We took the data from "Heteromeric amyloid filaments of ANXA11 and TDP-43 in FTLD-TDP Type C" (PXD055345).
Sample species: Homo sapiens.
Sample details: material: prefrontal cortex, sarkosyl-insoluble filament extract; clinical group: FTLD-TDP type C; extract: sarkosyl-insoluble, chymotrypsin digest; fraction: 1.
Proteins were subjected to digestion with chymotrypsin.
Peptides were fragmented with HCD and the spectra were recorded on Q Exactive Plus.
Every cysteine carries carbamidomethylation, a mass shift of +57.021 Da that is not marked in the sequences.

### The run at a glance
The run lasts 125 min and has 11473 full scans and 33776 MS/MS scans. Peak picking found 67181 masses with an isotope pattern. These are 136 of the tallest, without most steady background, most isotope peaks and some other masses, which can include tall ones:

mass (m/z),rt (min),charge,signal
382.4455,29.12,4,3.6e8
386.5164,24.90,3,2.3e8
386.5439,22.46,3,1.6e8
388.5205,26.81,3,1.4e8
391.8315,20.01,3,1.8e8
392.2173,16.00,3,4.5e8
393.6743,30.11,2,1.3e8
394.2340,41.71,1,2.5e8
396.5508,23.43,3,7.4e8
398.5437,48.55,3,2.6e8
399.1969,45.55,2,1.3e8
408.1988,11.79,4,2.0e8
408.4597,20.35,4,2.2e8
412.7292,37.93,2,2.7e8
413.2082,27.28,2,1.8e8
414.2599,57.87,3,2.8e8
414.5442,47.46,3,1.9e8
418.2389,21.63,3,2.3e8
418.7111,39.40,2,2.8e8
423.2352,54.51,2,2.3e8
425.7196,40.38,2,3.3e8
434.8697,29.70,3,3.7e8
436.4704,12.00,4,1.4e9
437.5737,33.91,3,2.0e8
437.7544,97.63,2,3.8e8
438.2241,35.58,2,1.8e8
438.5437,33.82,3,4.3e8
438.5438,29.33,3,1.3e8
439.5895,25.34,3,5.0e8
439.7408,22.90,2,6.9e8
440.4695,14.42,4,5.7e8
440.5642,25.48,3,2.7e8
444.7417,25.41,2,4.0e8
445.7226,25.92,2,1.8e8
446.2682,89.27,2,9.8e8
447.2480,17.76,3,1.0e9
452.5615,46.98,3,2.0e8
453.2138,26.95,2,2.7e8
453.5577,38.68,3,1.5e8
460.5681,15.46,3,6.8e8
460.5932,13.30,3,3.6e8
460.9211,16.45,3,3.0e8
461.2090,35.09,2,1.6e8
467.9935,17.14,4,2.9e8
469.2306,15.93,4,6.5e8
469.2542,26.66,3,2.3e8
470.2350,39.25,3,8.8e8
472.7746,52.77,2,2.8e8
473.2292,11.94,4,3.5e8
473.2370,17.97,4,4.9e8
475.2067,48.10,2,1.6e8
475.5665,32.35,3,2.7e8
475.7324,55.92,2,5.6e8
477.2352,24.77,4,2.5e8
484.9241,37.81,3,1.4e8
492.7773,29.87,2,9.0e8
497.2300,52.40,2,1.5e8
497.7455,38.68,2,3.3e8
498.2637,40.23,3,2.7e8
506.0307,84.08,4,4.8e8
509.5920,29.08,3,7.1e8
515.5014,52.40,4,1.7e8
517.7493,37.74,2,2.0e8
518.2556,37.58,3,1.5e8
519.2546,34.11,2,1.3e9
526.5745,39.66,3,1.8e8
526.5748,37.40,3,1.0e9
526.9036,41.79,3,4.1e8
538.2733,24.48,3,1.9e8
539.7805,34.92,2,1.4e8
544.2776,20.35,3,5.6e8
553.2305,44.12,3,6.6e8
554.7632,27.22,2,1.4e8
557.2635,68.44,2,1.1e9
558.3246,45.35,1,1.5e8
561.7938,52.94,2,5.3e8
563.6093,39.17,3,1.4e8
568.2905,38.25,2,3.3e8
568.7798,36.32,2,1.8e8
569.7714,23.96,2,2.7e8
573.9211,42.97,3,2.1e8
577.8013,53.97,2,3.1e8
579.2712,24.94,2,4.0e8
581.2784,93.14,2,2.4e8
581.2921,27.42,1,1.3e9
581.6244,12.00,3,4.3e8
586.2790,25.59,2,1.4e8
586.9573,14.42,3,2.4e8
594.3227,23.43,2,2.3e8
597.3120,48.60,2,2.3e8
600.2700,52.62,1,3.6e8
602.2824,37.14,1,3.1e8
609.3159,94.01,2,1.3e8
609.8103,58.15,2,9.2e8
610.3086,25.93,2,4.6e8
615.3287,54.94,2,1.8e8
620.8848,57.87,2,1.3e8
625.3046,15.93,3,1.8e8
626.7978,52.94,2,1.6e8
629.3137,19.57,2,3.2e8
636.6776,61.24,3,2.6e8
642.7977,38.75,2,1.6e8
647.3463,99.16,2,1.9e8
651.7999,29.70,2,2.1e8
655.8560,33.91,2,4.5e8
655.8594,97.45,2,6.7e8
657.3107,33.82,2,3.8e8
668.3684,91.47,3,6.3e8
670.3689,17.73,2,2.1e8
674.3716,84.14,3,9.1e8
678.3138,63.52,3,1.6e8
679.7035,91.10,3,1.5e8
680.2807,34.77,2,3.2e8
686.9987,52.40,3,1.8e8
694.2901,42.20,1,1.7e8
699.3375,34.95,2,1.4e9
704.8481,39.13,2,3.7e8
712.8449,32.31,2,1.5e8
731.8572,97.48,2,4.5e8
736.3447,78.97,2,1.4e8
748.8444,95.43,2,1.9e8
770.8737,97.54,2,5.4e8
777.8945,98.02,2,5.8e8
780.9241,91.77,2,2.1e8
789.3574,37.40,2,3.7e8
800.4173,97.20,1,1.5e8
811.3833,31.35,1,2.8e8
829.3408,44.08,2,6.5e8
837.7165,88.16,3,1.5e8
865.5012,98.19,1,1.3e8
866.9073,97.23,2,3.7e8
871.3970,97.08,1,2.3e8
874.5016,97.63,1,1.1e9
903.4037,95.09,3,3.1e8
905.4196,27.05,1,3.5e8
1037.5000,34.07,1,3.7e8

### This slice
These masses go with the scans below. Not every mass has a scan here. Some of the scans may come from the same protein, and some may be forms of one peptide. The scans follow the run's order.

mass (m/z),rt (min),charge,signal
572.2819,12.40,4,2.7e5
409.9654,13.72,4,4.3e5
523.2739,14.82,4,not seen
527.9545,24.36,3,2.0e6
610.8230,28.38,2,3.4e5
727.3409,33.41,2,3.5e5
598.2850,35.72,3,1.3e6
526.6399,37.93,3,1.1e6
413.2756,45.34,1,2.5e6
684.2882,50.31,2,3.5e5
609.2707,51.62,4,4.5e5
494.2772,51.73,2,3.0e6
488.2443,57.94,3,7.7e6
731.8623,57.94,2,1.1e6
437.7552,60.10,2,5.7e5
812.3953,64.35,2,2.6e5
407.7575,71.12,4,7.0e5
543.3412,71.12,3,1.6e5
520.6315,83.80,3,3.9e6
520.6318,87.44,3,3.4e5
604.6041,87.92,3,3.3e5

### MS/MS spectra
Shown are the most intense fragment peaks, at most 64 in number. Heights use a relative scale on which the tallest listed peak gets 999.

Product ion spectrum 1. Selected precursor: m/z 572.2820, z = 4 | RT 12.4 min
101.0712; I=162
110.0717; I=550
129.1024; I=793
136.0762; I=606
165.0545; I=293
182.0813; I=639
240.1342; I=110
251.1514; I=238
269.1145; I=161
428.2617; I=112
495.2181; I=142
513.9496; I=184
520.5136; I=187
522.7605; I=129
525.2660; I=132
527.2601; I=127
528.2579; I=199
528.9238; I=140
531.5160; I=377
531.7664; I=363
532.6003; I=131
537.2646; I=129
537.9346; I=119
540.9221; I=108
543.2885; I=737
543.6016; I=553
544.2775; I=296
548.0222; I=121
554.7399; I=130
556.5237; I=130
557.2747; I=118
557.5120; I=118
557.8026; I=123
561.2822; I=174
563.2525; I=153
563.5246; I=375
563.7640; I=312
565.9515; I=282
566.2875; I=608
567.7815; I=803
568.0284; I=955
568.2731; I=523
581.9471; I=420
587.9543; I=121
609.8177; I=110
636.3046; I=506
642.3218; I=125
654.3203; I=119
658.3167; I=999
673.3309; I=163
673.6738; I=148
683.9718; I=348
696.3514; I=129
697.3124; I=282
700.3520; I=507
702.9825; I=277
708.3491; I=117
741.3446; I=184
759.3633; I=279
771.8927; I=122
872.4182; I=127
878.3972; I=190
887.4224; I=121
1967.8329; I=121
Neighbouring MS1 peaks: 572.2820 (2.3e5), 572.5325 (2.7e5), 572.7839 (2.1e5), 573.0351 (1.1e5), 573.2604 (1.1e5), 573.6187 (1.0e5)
Interpretation: RLASDDTQKSRSSQNSKAGSY - 99%
Explained peaks:
658.3167 b(6)+
568.0284 precursor-NH3++++
567.7815 precursor-H2O++++
543.2885 b(5)+
182.0813 y(1)+
136.0762 imm Y
543.6016 y(15)+++
700.3520 y(13)++
636.3046 y(12)++
581.9471 y(16)+++
759.3633 b(7)+
101.0712 imm Q
269.1145 y(2)+
525.2660 y(5)+
872.4182 y(16)++
771.8927 b(14)-H2O++
587.9543 b(16)+++
887.4224 b(8)+
708.3491 b(13)-NH3++
428.2617 b(4)+

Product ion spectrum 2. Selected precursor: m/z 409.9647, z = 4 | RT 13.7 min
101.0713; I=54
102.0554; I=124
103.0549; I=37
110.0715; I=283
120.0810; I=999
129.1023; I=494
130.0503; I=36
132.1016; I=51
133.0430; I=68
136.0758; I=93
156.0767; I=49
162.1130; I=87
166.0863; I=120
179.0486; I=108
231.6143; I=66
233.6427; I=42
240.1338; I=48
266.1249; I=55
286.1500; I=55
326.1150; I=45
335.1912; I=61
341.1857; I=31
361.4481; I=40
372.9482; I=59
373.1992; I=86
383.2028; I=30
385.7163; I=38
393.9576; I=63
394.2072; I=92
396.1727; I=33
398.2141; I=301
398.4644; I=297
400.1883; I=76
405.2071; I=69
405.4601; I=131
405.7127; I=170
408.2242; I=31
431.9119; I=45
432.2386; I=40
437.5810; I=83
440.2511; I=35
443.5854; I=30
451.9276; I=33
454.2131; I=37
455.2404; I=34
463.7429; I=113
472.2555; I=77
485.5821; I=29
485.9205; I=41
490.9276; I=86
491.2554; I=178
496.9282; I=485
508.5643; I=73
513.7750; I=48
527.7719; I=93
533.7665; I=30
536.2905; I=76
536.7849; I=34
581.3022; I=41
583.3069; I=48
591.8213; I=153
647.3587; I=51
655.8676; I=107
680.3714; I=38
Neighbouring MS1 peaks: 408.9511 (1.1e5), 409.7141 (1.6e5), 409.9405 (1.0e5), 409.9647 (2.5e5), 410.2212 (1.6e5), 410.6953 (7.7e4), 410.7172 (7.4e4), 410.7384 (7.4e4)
Interpretation: RENIREQQKKCF isolated at M+1 - 99%
Explained peaks:
120.0810 imm F
405.7127 precursor-NH3++++ iso1
591.8213 b(9)++
405.4601 precursor-NH3++++
102.0554 imm E
166.0863 y(1)+
463.7429 b(7)++
655.8676 b(10)++
527.7719 b(8)++
490.9276 b(11)+++
437.5810 b(10)+++
400.1883 b(3)+
405.2071 precursor-H2O++++
133.0430 imm C(cam)
335.1912 b(5)++
286.1500 b(2)+
101.0713 imm Q
647.3587 b(10)-NH3++
583.3069 b(9)-NH3++
326.1150 y(2)+
454.2131 y(3)+

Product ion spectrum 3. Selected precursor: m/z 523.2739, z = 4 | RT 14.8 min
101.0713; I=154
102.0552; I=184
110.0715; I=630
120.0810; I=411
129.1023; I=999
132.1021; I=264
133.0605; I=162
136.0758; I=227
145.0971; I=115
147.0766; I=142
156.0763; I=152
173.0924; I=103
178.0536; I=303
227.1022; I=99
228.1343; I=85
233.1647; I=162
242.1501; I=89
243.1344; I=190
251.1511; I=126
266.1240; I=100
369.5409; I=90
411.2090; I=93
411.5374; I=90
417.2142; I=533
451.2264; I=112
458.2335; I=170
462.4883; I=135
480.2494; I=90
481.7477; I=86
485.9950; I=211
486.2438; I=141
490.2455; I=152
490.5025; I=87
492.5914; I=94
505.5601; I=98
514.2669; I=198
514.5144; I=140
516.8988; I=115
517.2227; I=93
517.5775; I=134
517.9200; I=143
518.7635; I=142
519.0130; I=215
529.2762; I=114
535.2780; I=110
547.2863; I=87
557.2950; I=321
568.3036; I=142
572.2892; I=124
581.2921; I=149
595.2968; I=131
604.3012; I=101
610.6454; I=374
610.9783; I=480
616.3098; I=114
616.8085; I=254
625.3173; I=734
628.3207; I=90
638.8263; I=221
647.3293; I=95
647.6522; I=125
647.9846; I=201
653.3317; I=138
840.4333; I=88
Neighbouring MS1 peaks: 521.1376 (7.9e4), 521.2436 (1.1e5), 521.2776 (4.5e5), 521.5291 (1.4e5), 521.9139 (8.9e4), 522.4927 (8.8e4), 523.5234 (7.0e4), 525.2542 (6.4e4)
Interpretation: unassigned

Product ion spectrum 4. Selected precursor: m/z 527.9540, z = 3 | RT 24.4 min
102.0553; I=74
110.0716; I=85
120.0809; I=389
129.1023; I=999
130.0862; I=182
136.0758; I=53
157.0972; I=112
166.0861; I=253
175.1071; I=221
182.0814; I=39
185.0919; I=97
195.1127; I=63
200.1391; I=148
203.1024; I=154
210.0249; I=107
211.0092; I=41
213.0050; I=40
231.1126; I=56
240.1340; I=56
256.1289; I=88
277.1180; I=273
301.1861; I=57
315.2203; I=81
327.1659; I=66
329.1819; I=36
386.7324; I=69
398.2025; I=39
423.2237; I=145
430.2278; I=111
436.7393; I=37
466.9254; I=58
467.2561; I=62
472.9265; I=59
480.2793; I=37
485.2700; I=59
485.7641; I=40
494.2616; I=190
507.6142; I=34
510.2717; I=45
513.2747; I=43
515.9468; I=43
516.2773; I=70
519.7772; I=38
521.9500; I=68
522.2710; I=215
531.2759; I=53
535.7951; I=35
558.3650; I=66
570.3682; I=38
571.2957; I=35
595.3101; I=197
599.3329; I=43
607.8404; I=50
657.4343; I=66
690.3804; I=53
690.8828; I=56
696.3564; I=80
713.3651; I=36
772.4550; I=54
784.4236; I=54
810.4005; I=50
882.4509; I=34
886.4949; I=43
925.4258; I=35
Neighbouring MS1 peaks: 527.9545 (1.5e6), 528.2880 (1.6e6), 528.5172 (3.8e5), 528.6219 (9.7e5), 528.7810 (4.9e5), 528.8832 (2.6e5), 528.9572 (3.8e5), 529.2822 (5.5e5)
Interpretation: TTKKVVDNTTAKEF - 99%
Explained peaks:
120.0809 imm F
277.1180 y(2)-H2O+
166.0861 y(1)+
175.1071 a(2)+
595.3101 y(5)+
494.2616 y(4)+
203.1024 b(2)+
200.1391 int AK
423.2237 y(3)+
157.0972 b(3)-H2O++
430.2278 int TAKE
185.0919 b(2)-H2O+
696.3564 y(6)+
102.0553 imm E
386.7324 b(7)++
521.9500 precursor-H2O+++
558.3650 b(5)+
657.4343 b(6)+
485.2700 b(9)-H2O++
301.1861 int TAK
690.8828 y(12)++ iso1
772.4550 b(7)+
690.3804 y(12)++
810.4005 y(7)+
886.4949 b(8)+
485.7641 b(9)-NH3++
329.1819 int AKE
535.7951 b(10)-H2O++
925.4258 y(8)+

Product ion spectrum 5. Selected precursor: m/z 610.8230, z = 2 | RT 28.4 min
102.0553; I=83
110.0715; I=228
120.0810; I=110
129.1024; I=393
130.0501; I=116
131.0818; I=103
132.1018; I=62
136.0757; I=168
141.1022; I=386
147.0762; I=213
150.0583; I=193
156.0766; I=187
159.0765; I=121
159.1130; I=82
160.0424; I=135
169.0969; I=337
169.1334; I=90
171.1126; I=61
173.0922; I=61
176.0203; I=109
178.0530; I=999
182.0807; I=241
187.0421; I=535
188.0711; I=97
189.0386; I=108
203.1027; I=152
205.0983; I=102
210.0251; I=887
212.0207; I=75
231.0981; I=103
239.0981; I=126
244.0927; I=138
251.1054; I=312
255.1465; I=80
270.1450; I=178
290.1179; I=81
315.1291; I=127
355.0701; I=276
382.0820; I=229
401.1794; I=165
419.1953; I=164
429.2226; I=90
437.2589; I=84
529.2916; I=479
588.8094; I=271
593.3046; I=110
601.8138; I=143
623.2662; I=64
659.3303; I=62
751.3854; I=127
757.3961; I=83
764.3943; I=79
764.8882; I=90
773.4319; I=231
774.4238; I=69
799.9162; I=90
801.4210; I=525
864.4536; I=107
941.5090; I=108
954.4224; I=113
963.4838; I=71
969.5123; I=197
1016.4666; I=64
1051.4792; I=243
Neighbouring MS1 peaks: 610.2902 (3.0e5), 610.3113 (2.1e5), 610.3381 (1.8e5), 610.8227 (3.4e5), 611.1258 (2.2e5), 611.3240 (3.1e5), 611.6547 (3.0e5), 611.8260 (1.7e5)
Interpretation: no reliable match

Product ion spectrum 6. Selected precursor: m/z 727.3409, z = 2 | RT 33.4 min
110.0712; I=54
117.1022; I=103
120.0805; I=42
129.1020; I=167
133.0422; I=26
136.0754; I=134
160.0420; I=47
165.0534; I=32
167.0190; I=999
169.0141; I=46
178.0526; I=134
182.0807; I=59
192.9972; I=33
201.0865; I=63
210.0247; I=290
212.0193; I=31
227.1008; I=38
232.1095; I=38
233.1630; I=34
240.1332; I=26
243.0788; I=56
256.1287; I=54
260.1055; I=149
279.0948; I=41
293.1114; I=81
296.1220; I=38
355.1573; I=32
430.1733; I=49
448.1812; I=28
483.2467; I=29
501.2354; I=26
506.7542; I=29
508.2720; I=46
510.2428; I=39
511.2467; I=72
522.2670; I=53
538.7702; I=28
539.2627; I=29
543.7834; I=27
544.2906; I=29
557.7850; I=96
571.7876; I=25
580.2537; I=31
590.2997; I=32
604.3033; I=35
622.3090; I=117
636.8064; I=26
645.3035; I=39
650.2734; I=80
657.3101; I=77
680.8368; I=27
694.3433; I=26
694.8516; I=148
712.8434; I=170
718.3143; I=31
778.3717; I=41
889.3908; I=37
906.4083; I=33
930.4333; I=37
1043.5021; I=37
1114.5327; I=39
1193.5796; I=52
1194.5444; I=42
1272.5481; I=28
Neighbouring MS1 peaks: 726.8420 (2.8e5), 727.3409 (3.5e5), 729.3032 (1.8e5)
Interpretation: VCSTVQKPDAANY isolated at M+1 - 98%
Explained peaks:
260.1055 b(2)+
136.0754 imm Y
650.2734 y(6)+
657.3101 b(6)-H2O+
182.0807 y(1)+
1193.5796 y(11)+
430.1733 b(4)-H2O+
778.3717 y(7)+
279.0948 y(2)-NH3+
232.1095 a(2)+
296.1220 y(2)+
889.3908 y(8)-NH3+
448.1812 b(4)+
133.0422 imm C(cam)

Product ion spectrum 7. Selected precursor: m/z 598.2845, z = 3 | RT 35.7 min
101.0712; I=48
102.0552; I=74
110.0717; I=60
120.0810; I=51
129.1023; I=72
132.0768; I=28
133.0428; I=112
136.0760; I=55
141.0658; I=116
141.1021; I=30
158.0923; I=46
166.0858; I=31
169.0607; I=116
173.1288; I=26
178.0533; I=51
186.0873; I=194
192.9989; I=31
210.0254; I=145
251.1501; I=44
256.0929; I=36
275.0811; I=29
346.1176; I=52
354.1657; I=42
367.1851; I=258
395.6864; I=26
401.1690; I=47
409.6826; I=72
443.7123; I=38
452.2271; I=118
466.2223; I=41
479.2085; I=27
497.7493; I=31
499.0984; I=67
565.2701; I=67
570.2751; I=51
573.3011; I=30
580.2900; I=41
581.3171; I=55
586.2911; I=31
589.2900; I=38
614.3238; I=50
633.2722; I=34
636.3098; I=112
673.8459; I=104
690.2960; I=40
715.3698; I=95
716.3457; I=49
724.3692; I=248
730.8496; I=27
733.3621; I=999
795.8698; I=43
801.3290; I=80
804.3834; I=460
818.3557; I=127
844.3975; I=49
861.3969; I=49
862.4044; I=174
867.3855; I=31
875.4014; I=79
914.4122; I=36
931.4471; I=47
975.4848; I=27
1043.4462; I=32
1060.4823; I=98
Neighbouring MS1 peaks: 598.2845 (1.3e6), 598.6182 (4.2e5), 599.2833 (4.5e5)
Interpretation: ANCTSRQIEPANREF - 99%
Explained peaks:
733.3621 y(6)+
804.3834 y(13)++
367.1851 y(6)++
724.3692 y(12)++
186.0873 b(2)+
862.4044 y(7)+
818.3557 b(7)+
169.0607 b(2)-NH3+
636.3098 y(5)+
133.0428 imm C(cam)
673.8459 y(11)++
1060.4823 b(9)+
801.3290 b(7)-NH3+
102.0552 imm E
409.6826 b(7)++
565.2701 y(4)+
346.1176 b(3)+
120.0810 imm F
844.3975 y(7)-H2O+
861.3969 y(14)++
101.0712 imm Q
401.1690 b(7)-NH3++
931.4471 b(8)+
158.0923 a(2)+
795.8698 y(13)-NH3++
466.2223 b(8)++
690.2960 b(6)+
914.4122 b(8)-NH3+
166.0858 y(1)+
275.0811 int NC
975.4848 y(8)+

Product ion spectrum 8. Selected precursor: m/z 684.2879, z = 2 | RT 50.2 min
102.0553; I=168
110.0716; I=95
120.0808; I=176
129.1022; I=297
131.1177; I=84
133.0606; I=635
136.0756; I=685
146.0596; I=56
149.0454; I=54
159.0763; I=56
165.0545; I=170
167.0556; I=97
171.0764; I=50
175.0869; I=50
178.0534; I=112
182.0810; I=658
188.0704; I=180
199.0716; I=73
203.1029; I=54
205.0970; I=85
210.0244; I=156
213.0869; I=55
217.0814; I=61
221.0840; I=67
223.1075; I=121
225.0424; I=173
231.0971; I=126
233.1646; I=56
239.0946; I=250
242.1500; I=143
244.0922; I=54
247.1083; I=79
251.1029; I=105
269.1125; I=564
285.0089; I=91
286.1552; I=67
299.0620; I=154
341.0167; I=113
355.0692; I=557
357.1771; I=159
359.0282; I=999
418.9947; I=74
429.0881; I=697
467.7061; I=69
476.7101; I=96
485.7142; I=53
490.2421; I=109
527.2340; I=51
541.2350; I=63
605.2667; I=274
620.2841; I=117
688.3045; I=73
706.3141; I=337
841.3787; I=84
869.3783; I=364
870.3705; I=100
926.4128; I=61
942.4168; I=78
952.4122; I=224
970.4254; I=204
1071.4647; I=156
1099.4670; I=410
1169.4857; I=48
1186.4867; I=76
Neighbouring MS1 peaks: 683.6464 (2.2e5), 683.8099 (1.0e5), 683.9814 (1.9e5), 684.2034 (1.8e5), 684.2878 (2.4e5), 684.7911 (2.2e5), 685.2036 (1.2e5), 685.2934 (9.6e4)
Interpretation: RFADDTYTESY - 99%
Explained peaks:
136.0756 imm Y
182.0810 y(1)+
269.1125 y(2)+
1099.4670 b(9)+
869.3783 b(7)+
706.3141 b(6)+
605.2667 b(5)+
952.4122 b(8)-H2O+
970.4254 b(8)+
120.0808 imm F
102.0553 imm E
490.2421 b(4)+
251.1029 y(2)-H2O+
476.7101 b(8)-H2O++
841.3787 a(7)+
688.3045 b(6)-H2O+
541.2350 b(9)-H2O++
485.7142 b(8)++

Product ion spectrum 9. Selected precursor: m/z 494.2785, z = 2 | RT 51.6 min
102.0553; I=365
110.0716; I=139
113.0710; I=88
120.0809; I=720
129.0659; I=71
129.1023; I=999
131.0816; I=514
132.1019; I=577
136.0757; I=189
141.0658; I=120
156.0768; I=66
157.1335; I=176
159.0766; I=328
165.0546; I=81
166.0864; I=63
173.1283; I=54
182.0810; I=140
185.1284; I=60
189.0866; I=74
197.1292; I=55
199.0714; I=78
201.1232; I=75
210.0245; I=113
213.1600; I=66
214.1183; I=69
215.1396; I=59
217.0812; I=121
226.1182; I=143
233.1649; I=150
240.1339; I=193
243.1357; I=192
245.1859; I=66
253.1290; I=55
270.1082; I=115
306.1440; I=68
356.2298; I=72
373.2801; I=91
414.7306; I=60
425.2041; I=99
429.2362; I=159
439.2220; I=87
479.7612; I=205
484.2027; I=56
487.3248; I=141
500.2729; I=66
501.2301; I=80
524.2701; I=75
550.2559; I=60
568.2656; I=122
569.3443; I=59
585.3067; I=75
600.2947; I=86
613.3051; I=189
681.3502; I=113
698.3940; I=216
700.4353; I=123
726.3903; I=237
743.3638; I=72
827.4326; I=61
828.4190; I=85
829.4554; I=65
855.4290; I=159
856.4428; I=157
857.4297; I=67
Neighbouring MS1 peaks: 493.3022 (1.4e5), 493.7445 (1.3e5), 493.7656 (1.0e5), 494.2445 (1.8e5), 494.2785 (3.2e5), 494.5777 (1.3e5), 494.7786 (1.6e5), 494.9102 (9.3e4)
Interpretation: ASENVNKLL - 99%
Explained peaks:
132.1019 y(1)+
131.0816 a(2)+
102.0553 imm E
159.0766 b(2)+
856.4428 b(8)+
487.3248 y(4)+
700.4353 y(6)+
141.0658 b(2)-H2O+
270.1082 b(3)-H2O+
373.2801 y(3)+
501.2301 b(5)+
743.3638 b(7)+
356.2298 int NKL
245.1859 y(2)+
484.2027 b(5)-NH3+

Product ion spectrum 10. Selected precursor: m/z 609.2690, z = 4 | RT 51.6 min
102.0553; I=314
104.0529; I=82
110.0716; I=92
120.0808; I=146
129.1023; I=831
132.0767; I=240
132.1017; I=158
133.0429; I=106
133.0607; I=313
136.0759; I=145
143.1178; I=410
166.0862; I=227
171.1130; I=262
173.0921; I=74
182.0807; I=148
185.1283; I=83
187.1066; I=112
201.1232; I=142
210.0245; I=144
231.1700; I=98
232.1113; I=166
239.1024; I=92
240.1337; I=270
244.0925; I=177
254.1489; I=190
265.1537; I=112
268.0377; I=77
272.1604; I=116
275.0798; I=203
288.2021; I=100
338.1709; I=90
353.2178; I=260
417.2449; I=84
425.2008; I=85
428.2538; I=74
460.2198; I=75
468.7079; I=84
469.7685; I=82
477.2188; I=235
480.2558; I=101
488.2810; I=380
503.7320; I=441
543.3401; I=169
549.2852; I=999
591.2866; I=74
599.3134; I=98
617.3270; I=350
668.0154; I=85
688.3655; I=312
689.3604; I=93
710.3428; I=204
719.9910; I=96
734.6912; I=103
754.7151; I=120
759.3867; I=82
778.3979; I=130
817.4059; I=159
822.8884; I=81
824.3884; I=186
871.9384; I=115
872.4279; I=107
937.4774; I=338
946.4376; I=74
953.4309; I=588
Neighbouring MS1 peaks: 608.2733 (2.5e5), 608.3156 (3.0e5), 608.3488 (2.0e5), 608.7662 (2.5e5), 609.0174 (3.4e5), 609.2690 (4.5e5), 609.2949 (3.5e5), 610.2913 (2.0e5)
Interpretation: NCCVDEEHGKGSLEEAEAERL isolated at M+2 - 90%
Explained peaks:
488.2810 y(4)+
617.3270 y(5)+
102.0553 imm E
688.3655 y(6)+
275.0798 b(2)+
817.4059 y(7)+
132.1017 y(1)+
133.0429 imm C(cam)
288.2021 y(2)+
599.3134 y(5)-H2O+
719.9910 y(19)+++
110.0716 imm H
417.2449 y(3)+
946.4376 y(8)+

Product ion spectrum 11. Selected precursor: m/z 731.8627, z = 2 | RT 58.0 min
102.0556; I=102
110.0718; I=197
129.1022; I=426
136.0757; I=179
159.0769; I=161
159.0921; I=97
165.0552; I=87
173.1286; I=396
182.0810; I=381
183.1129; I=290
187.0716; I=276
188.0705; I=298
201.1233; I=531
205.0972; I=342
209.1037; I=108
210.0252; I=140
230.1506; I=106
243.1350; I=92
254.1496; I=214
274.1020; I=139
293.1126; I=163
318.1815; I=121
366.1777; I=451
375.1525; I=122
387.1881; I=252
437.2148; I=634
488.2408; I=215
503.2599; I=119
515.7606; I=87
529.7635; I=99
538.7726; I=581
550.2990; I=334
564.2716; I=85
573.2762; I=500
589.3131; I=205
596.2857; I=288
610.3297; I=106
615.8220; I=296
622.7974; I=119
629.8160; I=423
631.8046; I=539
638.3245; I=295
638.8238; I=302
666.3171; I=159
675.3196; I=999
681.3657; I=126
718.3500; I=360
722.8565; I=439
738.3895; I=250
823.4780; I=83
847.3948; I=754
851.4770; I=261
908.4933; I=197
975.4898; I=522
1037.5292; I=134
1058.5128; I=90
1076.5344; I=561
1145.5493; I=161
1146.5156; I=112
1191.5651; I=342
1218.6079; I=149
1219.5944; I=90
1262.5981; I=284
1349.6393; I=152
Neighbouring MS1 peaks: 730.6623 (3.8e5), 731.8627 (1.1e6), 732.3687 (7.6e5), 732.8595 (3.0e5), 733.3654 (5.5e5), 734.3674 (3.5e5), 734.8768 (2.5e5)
Interpretation: LSADTKEERDLW - 99%
Explained peaks:
675.3196 y(11)++
847.3948 y(6)+
538.7726 y(8)++
1076.5344 y(8)+
631.8046 y(10)++
201.1233 b(2)+
975.4898 y(7)+
573.2762 b(10)++
722.8565 precursor-H2O++
629.8160 b(11)++
173.1286 a(2)+
718.3500 y(5)+
1191.5651 y(9)+
205.0972 y(1)+
183.1129 b(2)-H2O+
596.2857 y(9)++
1262.5981 y(10)+
187.0716 int AD
387.1881 b(4)+
254.1496 b(3)-H2O+
589.3131 y(4)+
159.0769 int SA
1145.5493 b(10)+
666.3171 y(11)-H2O++
1349.6393 y(11)+
274.1020 int SAD
375.1525 int SADT
318.1815 y(2)+
622.7974 y(10)-H2O++
230.1506 int TK
102.0556 imm E
529.7635 y(8)-H2O++
159.0921 imm W
515.7606 b(9)++
564.2716 b(10)-H2O++

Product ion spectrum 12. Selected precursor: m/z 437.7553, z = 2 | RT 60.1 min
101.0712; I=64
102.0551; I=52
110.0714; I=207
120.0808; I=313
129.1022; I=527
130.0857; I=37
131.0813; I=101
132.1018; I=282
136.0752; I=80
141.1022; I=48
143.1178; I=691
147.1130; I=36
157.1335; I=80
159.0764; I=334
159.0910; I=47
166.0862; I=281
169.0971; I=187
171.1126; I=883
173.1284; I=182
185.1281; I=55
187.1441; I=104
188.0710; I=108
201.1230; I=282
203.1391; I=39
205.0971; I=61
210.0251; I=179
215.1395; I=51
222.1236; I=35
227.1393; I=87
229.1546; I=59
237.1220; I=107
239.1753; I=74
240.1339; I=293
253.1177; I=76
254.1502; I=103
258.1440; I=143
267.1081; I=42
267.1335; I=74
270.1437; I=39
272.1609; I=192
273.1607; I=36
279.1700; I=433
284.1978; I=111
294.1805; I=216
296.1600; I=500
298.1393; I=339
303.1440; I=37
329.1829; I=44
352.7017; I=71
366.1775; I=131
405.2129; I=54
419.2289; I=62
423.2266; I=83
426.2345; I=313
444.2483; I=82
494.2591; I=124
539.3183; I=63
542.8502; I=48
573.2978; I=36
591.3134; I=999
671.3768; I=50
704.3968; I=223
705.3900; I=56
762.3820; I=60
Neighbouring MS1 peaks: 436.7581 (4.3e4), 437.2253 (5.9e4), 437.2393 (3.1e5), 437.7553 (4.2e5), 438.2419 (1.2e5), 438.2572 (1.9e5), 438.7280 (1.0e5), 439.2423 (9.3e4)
Interpretation: AVIPAEKF - 95%
Explained peaks:
591.3134 y(5)+
171.1126 b(2)+
143.1178 a(2)+
296.1600 y(5)++
298.1393 int PAE
120.0808 imm F
426.2345 int PAEK
240.1339 int EK-H2O
166.0862 y(1)+
704.3968 y(6)+
294.1805 y(2)+
169.0971 int PA
258.1440 int EK
494.2591 y(4)+
284.1978 b(3)+
423.2266 y(3)+
352.7017 y(6)++
405.2129 y(3)-H2O+
102.0551 imm E
141.1022 int PA-CO
329.1829 int AEK
573.2978 y(5)-H2O+

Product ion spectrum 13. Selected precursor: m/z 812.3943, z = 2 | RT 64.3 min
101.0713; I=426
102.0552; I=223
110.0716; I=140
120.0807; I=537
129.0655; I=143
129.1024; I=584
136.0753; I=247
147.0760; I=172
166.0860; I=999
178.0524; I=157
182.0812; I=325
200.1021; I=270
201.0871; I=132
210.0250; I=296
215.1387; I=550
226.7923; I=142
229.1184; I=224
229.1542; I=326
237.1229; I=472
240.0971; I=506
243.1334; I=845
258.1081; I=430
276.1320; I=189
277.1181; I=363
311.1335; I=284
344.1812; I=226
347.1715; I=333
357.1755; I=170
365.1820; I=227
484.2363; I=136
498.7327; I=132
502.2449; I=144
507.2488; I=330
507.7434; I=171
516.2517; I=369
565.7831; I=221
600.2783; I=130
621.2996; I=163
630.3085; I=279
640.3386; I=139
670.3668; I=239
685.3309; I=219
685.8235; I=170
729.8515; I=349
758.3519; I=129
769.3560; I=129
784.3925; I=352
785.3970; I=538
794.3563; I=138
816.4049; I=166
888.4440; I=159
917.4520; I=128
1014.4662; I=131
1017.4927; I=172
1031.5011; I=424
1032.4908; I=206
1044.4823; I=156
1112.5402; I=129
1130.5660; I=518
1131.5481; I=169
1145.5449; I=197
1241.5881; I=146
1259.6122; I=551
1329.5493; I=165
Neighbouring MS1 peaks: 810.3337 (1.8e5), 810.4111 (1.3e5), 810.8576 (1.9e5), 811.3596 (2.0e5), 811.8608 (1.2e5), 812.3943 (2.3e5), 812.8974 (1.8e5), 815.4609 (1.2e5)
Interpretation: LETSAKN[+0.9840]ATNVEQAF - 95%
Explained peaks:
166.0860 y(1)+
243.1334 b(2)+
1259.6122 b(12)+
215.1387 a(2)+
120.0807 imm F
1130.5660 b(11)+
240.0971 int EQ-H2O
237.1229 y(2)+
258.1081 int EQ
101.0713 imm Q
1031.5011 b(10)+
516.2517 b(10)++
729.8515 b(14)++
347.1715 y(3)-H2O+
507.2488 b(10)-H2O++
630.3085 b(12)++
200.1021 int QA
365.1820 y(3)+
344.1812 b(3)+
229.1184 int VE
102.0552 imm E
565.7831 b(11)++
685.3309 b(13)-H2O++
507.7434 b(10)-NH3++
357.1755 int VEQ
685.8235 b(13)-NH3++
816.4049 b(8)+
621.2996 b(12)-H2O++
1241.5881 b(12)-H2O+
502.2449 b(5)+
484.2363 b(5)-H2O+
1014.4662 b(10)-NH3+
1112.5402 b(11)-H2O+
917.4520 b(9)+

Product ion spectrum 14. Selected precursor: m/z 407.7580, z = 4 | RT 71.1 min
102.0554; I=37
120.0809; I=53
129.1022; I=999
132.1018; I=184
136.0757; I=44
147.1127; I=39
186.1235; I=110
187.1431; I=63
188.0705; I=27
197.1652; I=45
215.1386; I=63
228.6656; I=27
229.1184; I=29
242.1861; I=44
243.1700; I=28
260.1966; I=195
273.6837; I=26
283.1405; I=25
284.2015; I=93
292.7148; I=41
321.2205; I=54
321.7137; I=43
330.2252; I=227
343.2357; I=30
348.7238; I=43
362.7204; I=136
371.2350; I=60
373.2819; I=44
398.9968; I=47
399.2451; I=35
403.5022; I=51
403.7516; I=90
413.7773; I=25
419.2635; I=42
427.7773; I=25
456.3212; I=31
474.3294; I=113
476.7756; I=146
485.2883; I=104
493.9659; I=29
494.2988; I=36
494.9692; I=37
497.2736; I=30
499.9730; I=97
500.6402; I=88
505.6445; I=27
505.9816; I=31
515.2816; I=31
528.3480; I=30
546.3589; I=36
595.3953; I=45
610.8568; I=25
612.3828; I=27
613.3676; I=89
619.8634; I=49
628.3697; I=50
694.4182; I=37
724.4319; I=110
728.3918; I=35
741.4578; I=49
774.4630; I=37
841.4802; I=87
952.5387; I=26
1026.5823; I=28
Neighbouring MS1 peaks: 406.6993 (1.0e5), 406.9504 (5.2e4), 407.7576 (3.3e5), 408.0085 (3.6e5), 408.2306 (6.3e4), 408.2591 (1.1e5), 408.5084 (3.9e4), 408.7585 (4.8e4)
Interpretation: KIRTIELDGKTIKL - 99%
Explained peaks:
330.2252 y(6)++
260.1966 y(2)+
132.1018 y(1)+
476.7756 b(8)-NH3++
362.7204 b(6)-NH3++
474.3294 y(4)+
186.1235 int GK
724.4319 b(6)-NH3+
485.2883 b(8)++
403.7516 precursor-NH3++++ iso1
500.6402 y(13)+++
215.1386 int TI
187.1431 y(3)++
371.2350 b(6)++
321.2205 y(6)-H2O++
403.5022 precursor-NH3++++
628.3697 b(11)++
741.4578 b(6)+
619.8634 b(11)-NH3++
595.3953 b(5)-NH3+
242.1861 b(2)+
373.2819 y(3)+
321.7137 y(6)-NH3++
419.2635 b(7)-NH3++
292.7148 y(5)-H2O++
102.0554 imm E
774.4630 y(7)+
456.3212 y(4)-H2O+
343.2357 int KTI
229.1184 int LD
243.1700 y(2)-NH3+
1026.5823 b(9)+
228.6656 y(4)-H2O++
952.5387 b(8)-NH3+
427.7773 b(7)++

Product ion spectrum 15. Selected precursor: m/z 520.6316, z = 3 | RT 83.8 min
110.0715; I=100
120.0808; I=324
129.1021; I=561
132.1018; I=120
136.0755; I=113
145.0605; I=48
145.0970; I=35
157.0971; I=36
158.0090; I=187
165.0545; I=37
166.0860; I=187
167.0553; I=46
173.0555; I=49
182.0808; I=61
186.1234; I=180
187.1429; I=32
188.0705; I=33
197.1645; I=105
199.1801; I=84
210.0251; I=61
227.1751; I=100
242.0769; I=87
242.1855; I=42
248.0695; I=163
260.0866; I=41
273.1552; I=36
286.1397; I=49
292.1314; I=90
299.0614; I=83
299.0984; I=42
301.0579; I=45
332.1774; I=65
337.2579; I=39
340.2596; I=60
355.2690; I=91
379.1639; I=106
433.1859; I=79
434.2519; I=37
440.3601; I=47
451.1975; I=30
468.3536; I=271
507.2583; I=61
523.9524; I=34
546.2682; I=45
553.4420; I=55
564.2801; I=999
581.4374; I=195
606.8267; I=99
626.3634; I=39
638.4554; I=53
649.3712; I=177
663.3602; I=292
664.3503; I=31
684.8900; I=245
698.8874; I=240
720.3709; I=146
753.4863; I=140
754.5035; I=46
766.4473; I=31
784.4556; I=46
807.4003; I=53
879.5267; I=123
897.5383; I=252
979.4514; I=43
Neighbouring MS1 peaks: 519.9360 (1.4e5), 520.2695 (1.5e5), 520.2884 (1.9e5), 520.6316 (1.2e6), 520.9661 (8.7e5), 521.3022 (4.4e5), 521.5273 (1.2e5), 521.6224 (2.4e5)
Interpretation: KLLLIGDSGVGKSCL - 98%
Explained peaks:
564.2801 y(5)+
129.1021 int GV-CO
468.3536 b(4)+
897.5383 b(9)+
581.4374 b(5)+
186.1234 int GK
248.0695 int SC
720.3709 y(7)+
753.4863 b(7)+
879.5267 b(9)-H2O+
132.1018 y(1)+
379.1639 y(3)+
227.1751 int LL
355.2690 b(3)+
292.1314 y(2)+
242.0769 int GDS-H2O
199.1801 int LL-CO
433.1859 int GKSC
332.1774 y(6)++
507.2583 y(4)+
340.2596 int LLL
553.4420 a(5)+
638.4554 b(6)+
807.4003 y(8)+
286.1397 int IGD
173.0555 int GD
145.0605 int SG
440.3601 a(4)+
546.2682 y(5)-H2O+
979.4514 y(10)+
242.1855 b(2)+
260.0866 int GDS
626.3634 b(13)-NH3++
337.2579 b(3)-H2O+
273.1552 int GKS
157.0971 int GV

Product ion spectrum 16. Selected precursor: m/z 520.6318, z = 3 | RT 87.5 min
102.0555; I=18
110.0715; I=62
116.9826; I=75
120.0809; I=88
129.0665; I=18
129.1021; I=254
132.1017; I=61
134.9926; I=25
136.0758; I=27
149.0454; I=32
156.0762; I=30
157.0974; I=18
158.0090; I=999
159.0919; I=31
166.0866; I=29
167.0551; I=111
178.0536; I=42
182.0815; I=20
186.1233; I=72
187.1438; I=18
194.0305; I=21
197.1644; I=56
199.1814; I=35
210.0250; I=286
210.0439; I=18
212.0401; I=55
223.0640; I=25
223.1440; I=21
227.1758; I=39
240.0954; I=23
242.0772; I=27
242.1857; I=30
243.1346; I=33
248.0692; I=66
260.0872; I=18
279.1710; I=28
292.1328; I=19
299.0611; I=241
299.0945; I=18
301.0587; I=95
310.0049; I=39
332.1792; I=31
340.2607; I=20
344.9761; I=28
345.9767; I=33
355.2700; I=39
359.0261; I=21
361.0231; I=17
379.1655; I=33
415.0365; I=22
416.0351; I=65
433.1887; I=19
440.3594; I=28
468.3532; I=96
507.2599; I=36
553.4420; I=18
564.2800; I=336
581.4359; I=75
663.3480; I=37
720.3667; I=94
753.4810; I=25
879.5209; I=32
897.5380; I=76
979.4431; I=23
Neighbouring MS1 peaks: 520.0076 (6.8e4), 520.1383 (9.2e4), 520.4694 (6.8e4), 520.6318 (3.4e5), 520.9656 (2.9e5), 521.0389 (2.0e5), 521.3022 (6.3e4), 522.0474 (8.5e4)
Same precursor as scan 15, but 4 min later. Recurring here: scan 15's y(1)+, y(2)+, y(3)+, y(4)+, y(5)+, y(6)++, y(7)+ and y(10)+.
Interpretation: KLLLIGDSGVGKSCL - 95%
Explained peaks:
564.2800 y(5)+
468.3532 b(4)+
720.3667 y(7)+
897.5380 b(9)+
581.4359 b(5)+
132.1017 y(1)+
355.2700 b(3)+
663.3480 y(6)+
507.2599 y(4)+
379.1655 y(3)+
879.5209 b(9)-H2O+
332.1792 y(6)++
242.1857 b(2)+
440.3594 a(4)+
242.0772 int GDS-H2O
753.4810 b(7)+
979.4431 y(10)+
340.2607 int LLL
433.1887 int GKSC
292.1328 y(2)+
553.4420 a(5)+
260.0872 int GDS

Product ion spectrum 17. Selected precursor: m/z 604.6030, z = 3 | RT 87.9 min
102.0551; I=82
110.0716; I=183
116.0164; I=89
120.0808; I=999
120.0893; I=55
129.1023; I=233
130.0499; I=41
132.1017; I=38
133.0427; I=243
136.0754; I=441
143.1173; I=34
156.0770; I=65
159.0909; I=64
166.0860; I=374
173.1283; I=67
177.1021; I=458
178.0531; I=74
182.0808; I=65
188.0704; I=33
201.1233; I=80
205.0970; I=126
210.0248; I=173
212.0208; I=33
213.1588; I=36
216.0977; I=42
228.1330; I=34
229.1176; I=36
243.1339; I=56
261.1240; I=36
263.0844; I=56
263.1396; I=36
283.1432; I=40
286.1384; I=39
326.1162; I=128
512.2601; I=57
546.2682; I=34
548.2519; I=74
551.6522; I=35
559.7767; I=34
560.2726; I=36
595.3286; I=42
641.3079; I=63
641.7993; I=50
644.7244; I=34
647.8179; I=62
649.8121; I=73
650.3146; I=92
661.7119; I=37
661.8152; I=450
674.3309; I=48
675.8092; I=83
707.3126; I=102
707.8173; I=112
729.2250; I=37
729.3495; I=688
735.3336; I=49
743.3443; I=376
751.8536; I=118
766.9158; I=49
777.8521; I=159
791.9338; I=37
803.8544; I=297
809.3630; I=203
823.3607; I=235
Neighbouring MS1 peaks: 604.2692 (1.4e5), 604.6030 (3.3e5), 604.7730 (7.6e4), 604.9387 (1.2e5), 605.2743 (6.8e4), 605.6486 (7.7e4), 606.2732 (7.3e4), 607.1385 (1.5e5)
Interpretation: no reliable match

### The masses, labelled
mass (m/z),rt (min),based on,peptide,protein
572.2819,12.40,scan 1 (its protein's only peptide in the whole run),RLASDDTQKSRSSQNSKAGSY,CGNL1 (rests on one peptide)
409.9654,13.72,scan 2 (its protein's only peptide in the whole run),RENIREQQKKCF isolated at M+1,BCR (rests on one peptide)
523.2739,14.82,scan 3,not assigned,-
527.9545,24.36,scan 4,TTKKVVDNTTAKEF,RAB1B (or a close relative)
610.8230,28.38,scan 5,not assigned,-
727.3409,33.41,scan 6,VCSTVQKPDAANY isolated at M+1,ANLN
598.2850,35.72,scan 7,ANCTSRQIEPANREF,ANLN
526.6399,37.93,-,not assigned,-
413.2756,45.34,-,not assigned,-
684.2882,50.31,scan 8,RFADDTYTESY,RAB1B (or a close relative)
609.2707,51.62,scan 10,NCCVDEEHGKGSLEEAEAERL isolated at M+2,ANLN
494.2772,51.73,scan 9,ASENVNKLL,RAB1B (or a close relative)
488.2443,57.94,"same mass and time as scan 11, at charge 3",LSADTKEERDLW,ANLN
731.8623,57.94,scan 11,LSADTKEERDLW,ANLN
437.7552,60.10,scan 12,AVIPAEKF,ATPAF1
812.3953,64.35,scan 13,LETSAKN[+0.9840]ATNVEQAF,RAB1B (or a close relative)
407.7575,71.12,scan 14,KIRTIELDGKTIKL,RAB1B (or a close relative)
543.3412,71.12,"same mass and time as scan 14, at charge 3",KIRTIELDGKTIKL,RAB1B (or a close relative)
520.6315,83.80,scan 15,KLLLIGDSGVGKSCL,RAB1B (or a close relative)
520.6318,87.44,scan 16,KLLLIGDSGVGKSCL,RAB1B (or a close relative)
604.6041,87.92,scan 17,not assigned,-

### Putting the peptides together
- Scans 4, 8, 9, 13, 14, 15 and 16: 6 peptides of Ras-related protein Rab-1B (RAB1B, Q9H0U4). These scans cover residues 10-24, 27-37, 46-59, 110-118, 126-139 and 148-162 of its 201 residues. Each could also come from a close relative.
- Scans 6, 7, 10 and 11: 4 peptides of Anillin (ANLN, Q9NQW6). These scans cover residues 742-762, 818-830, 1035-1049 and 1087-1098 of its 1124 residues.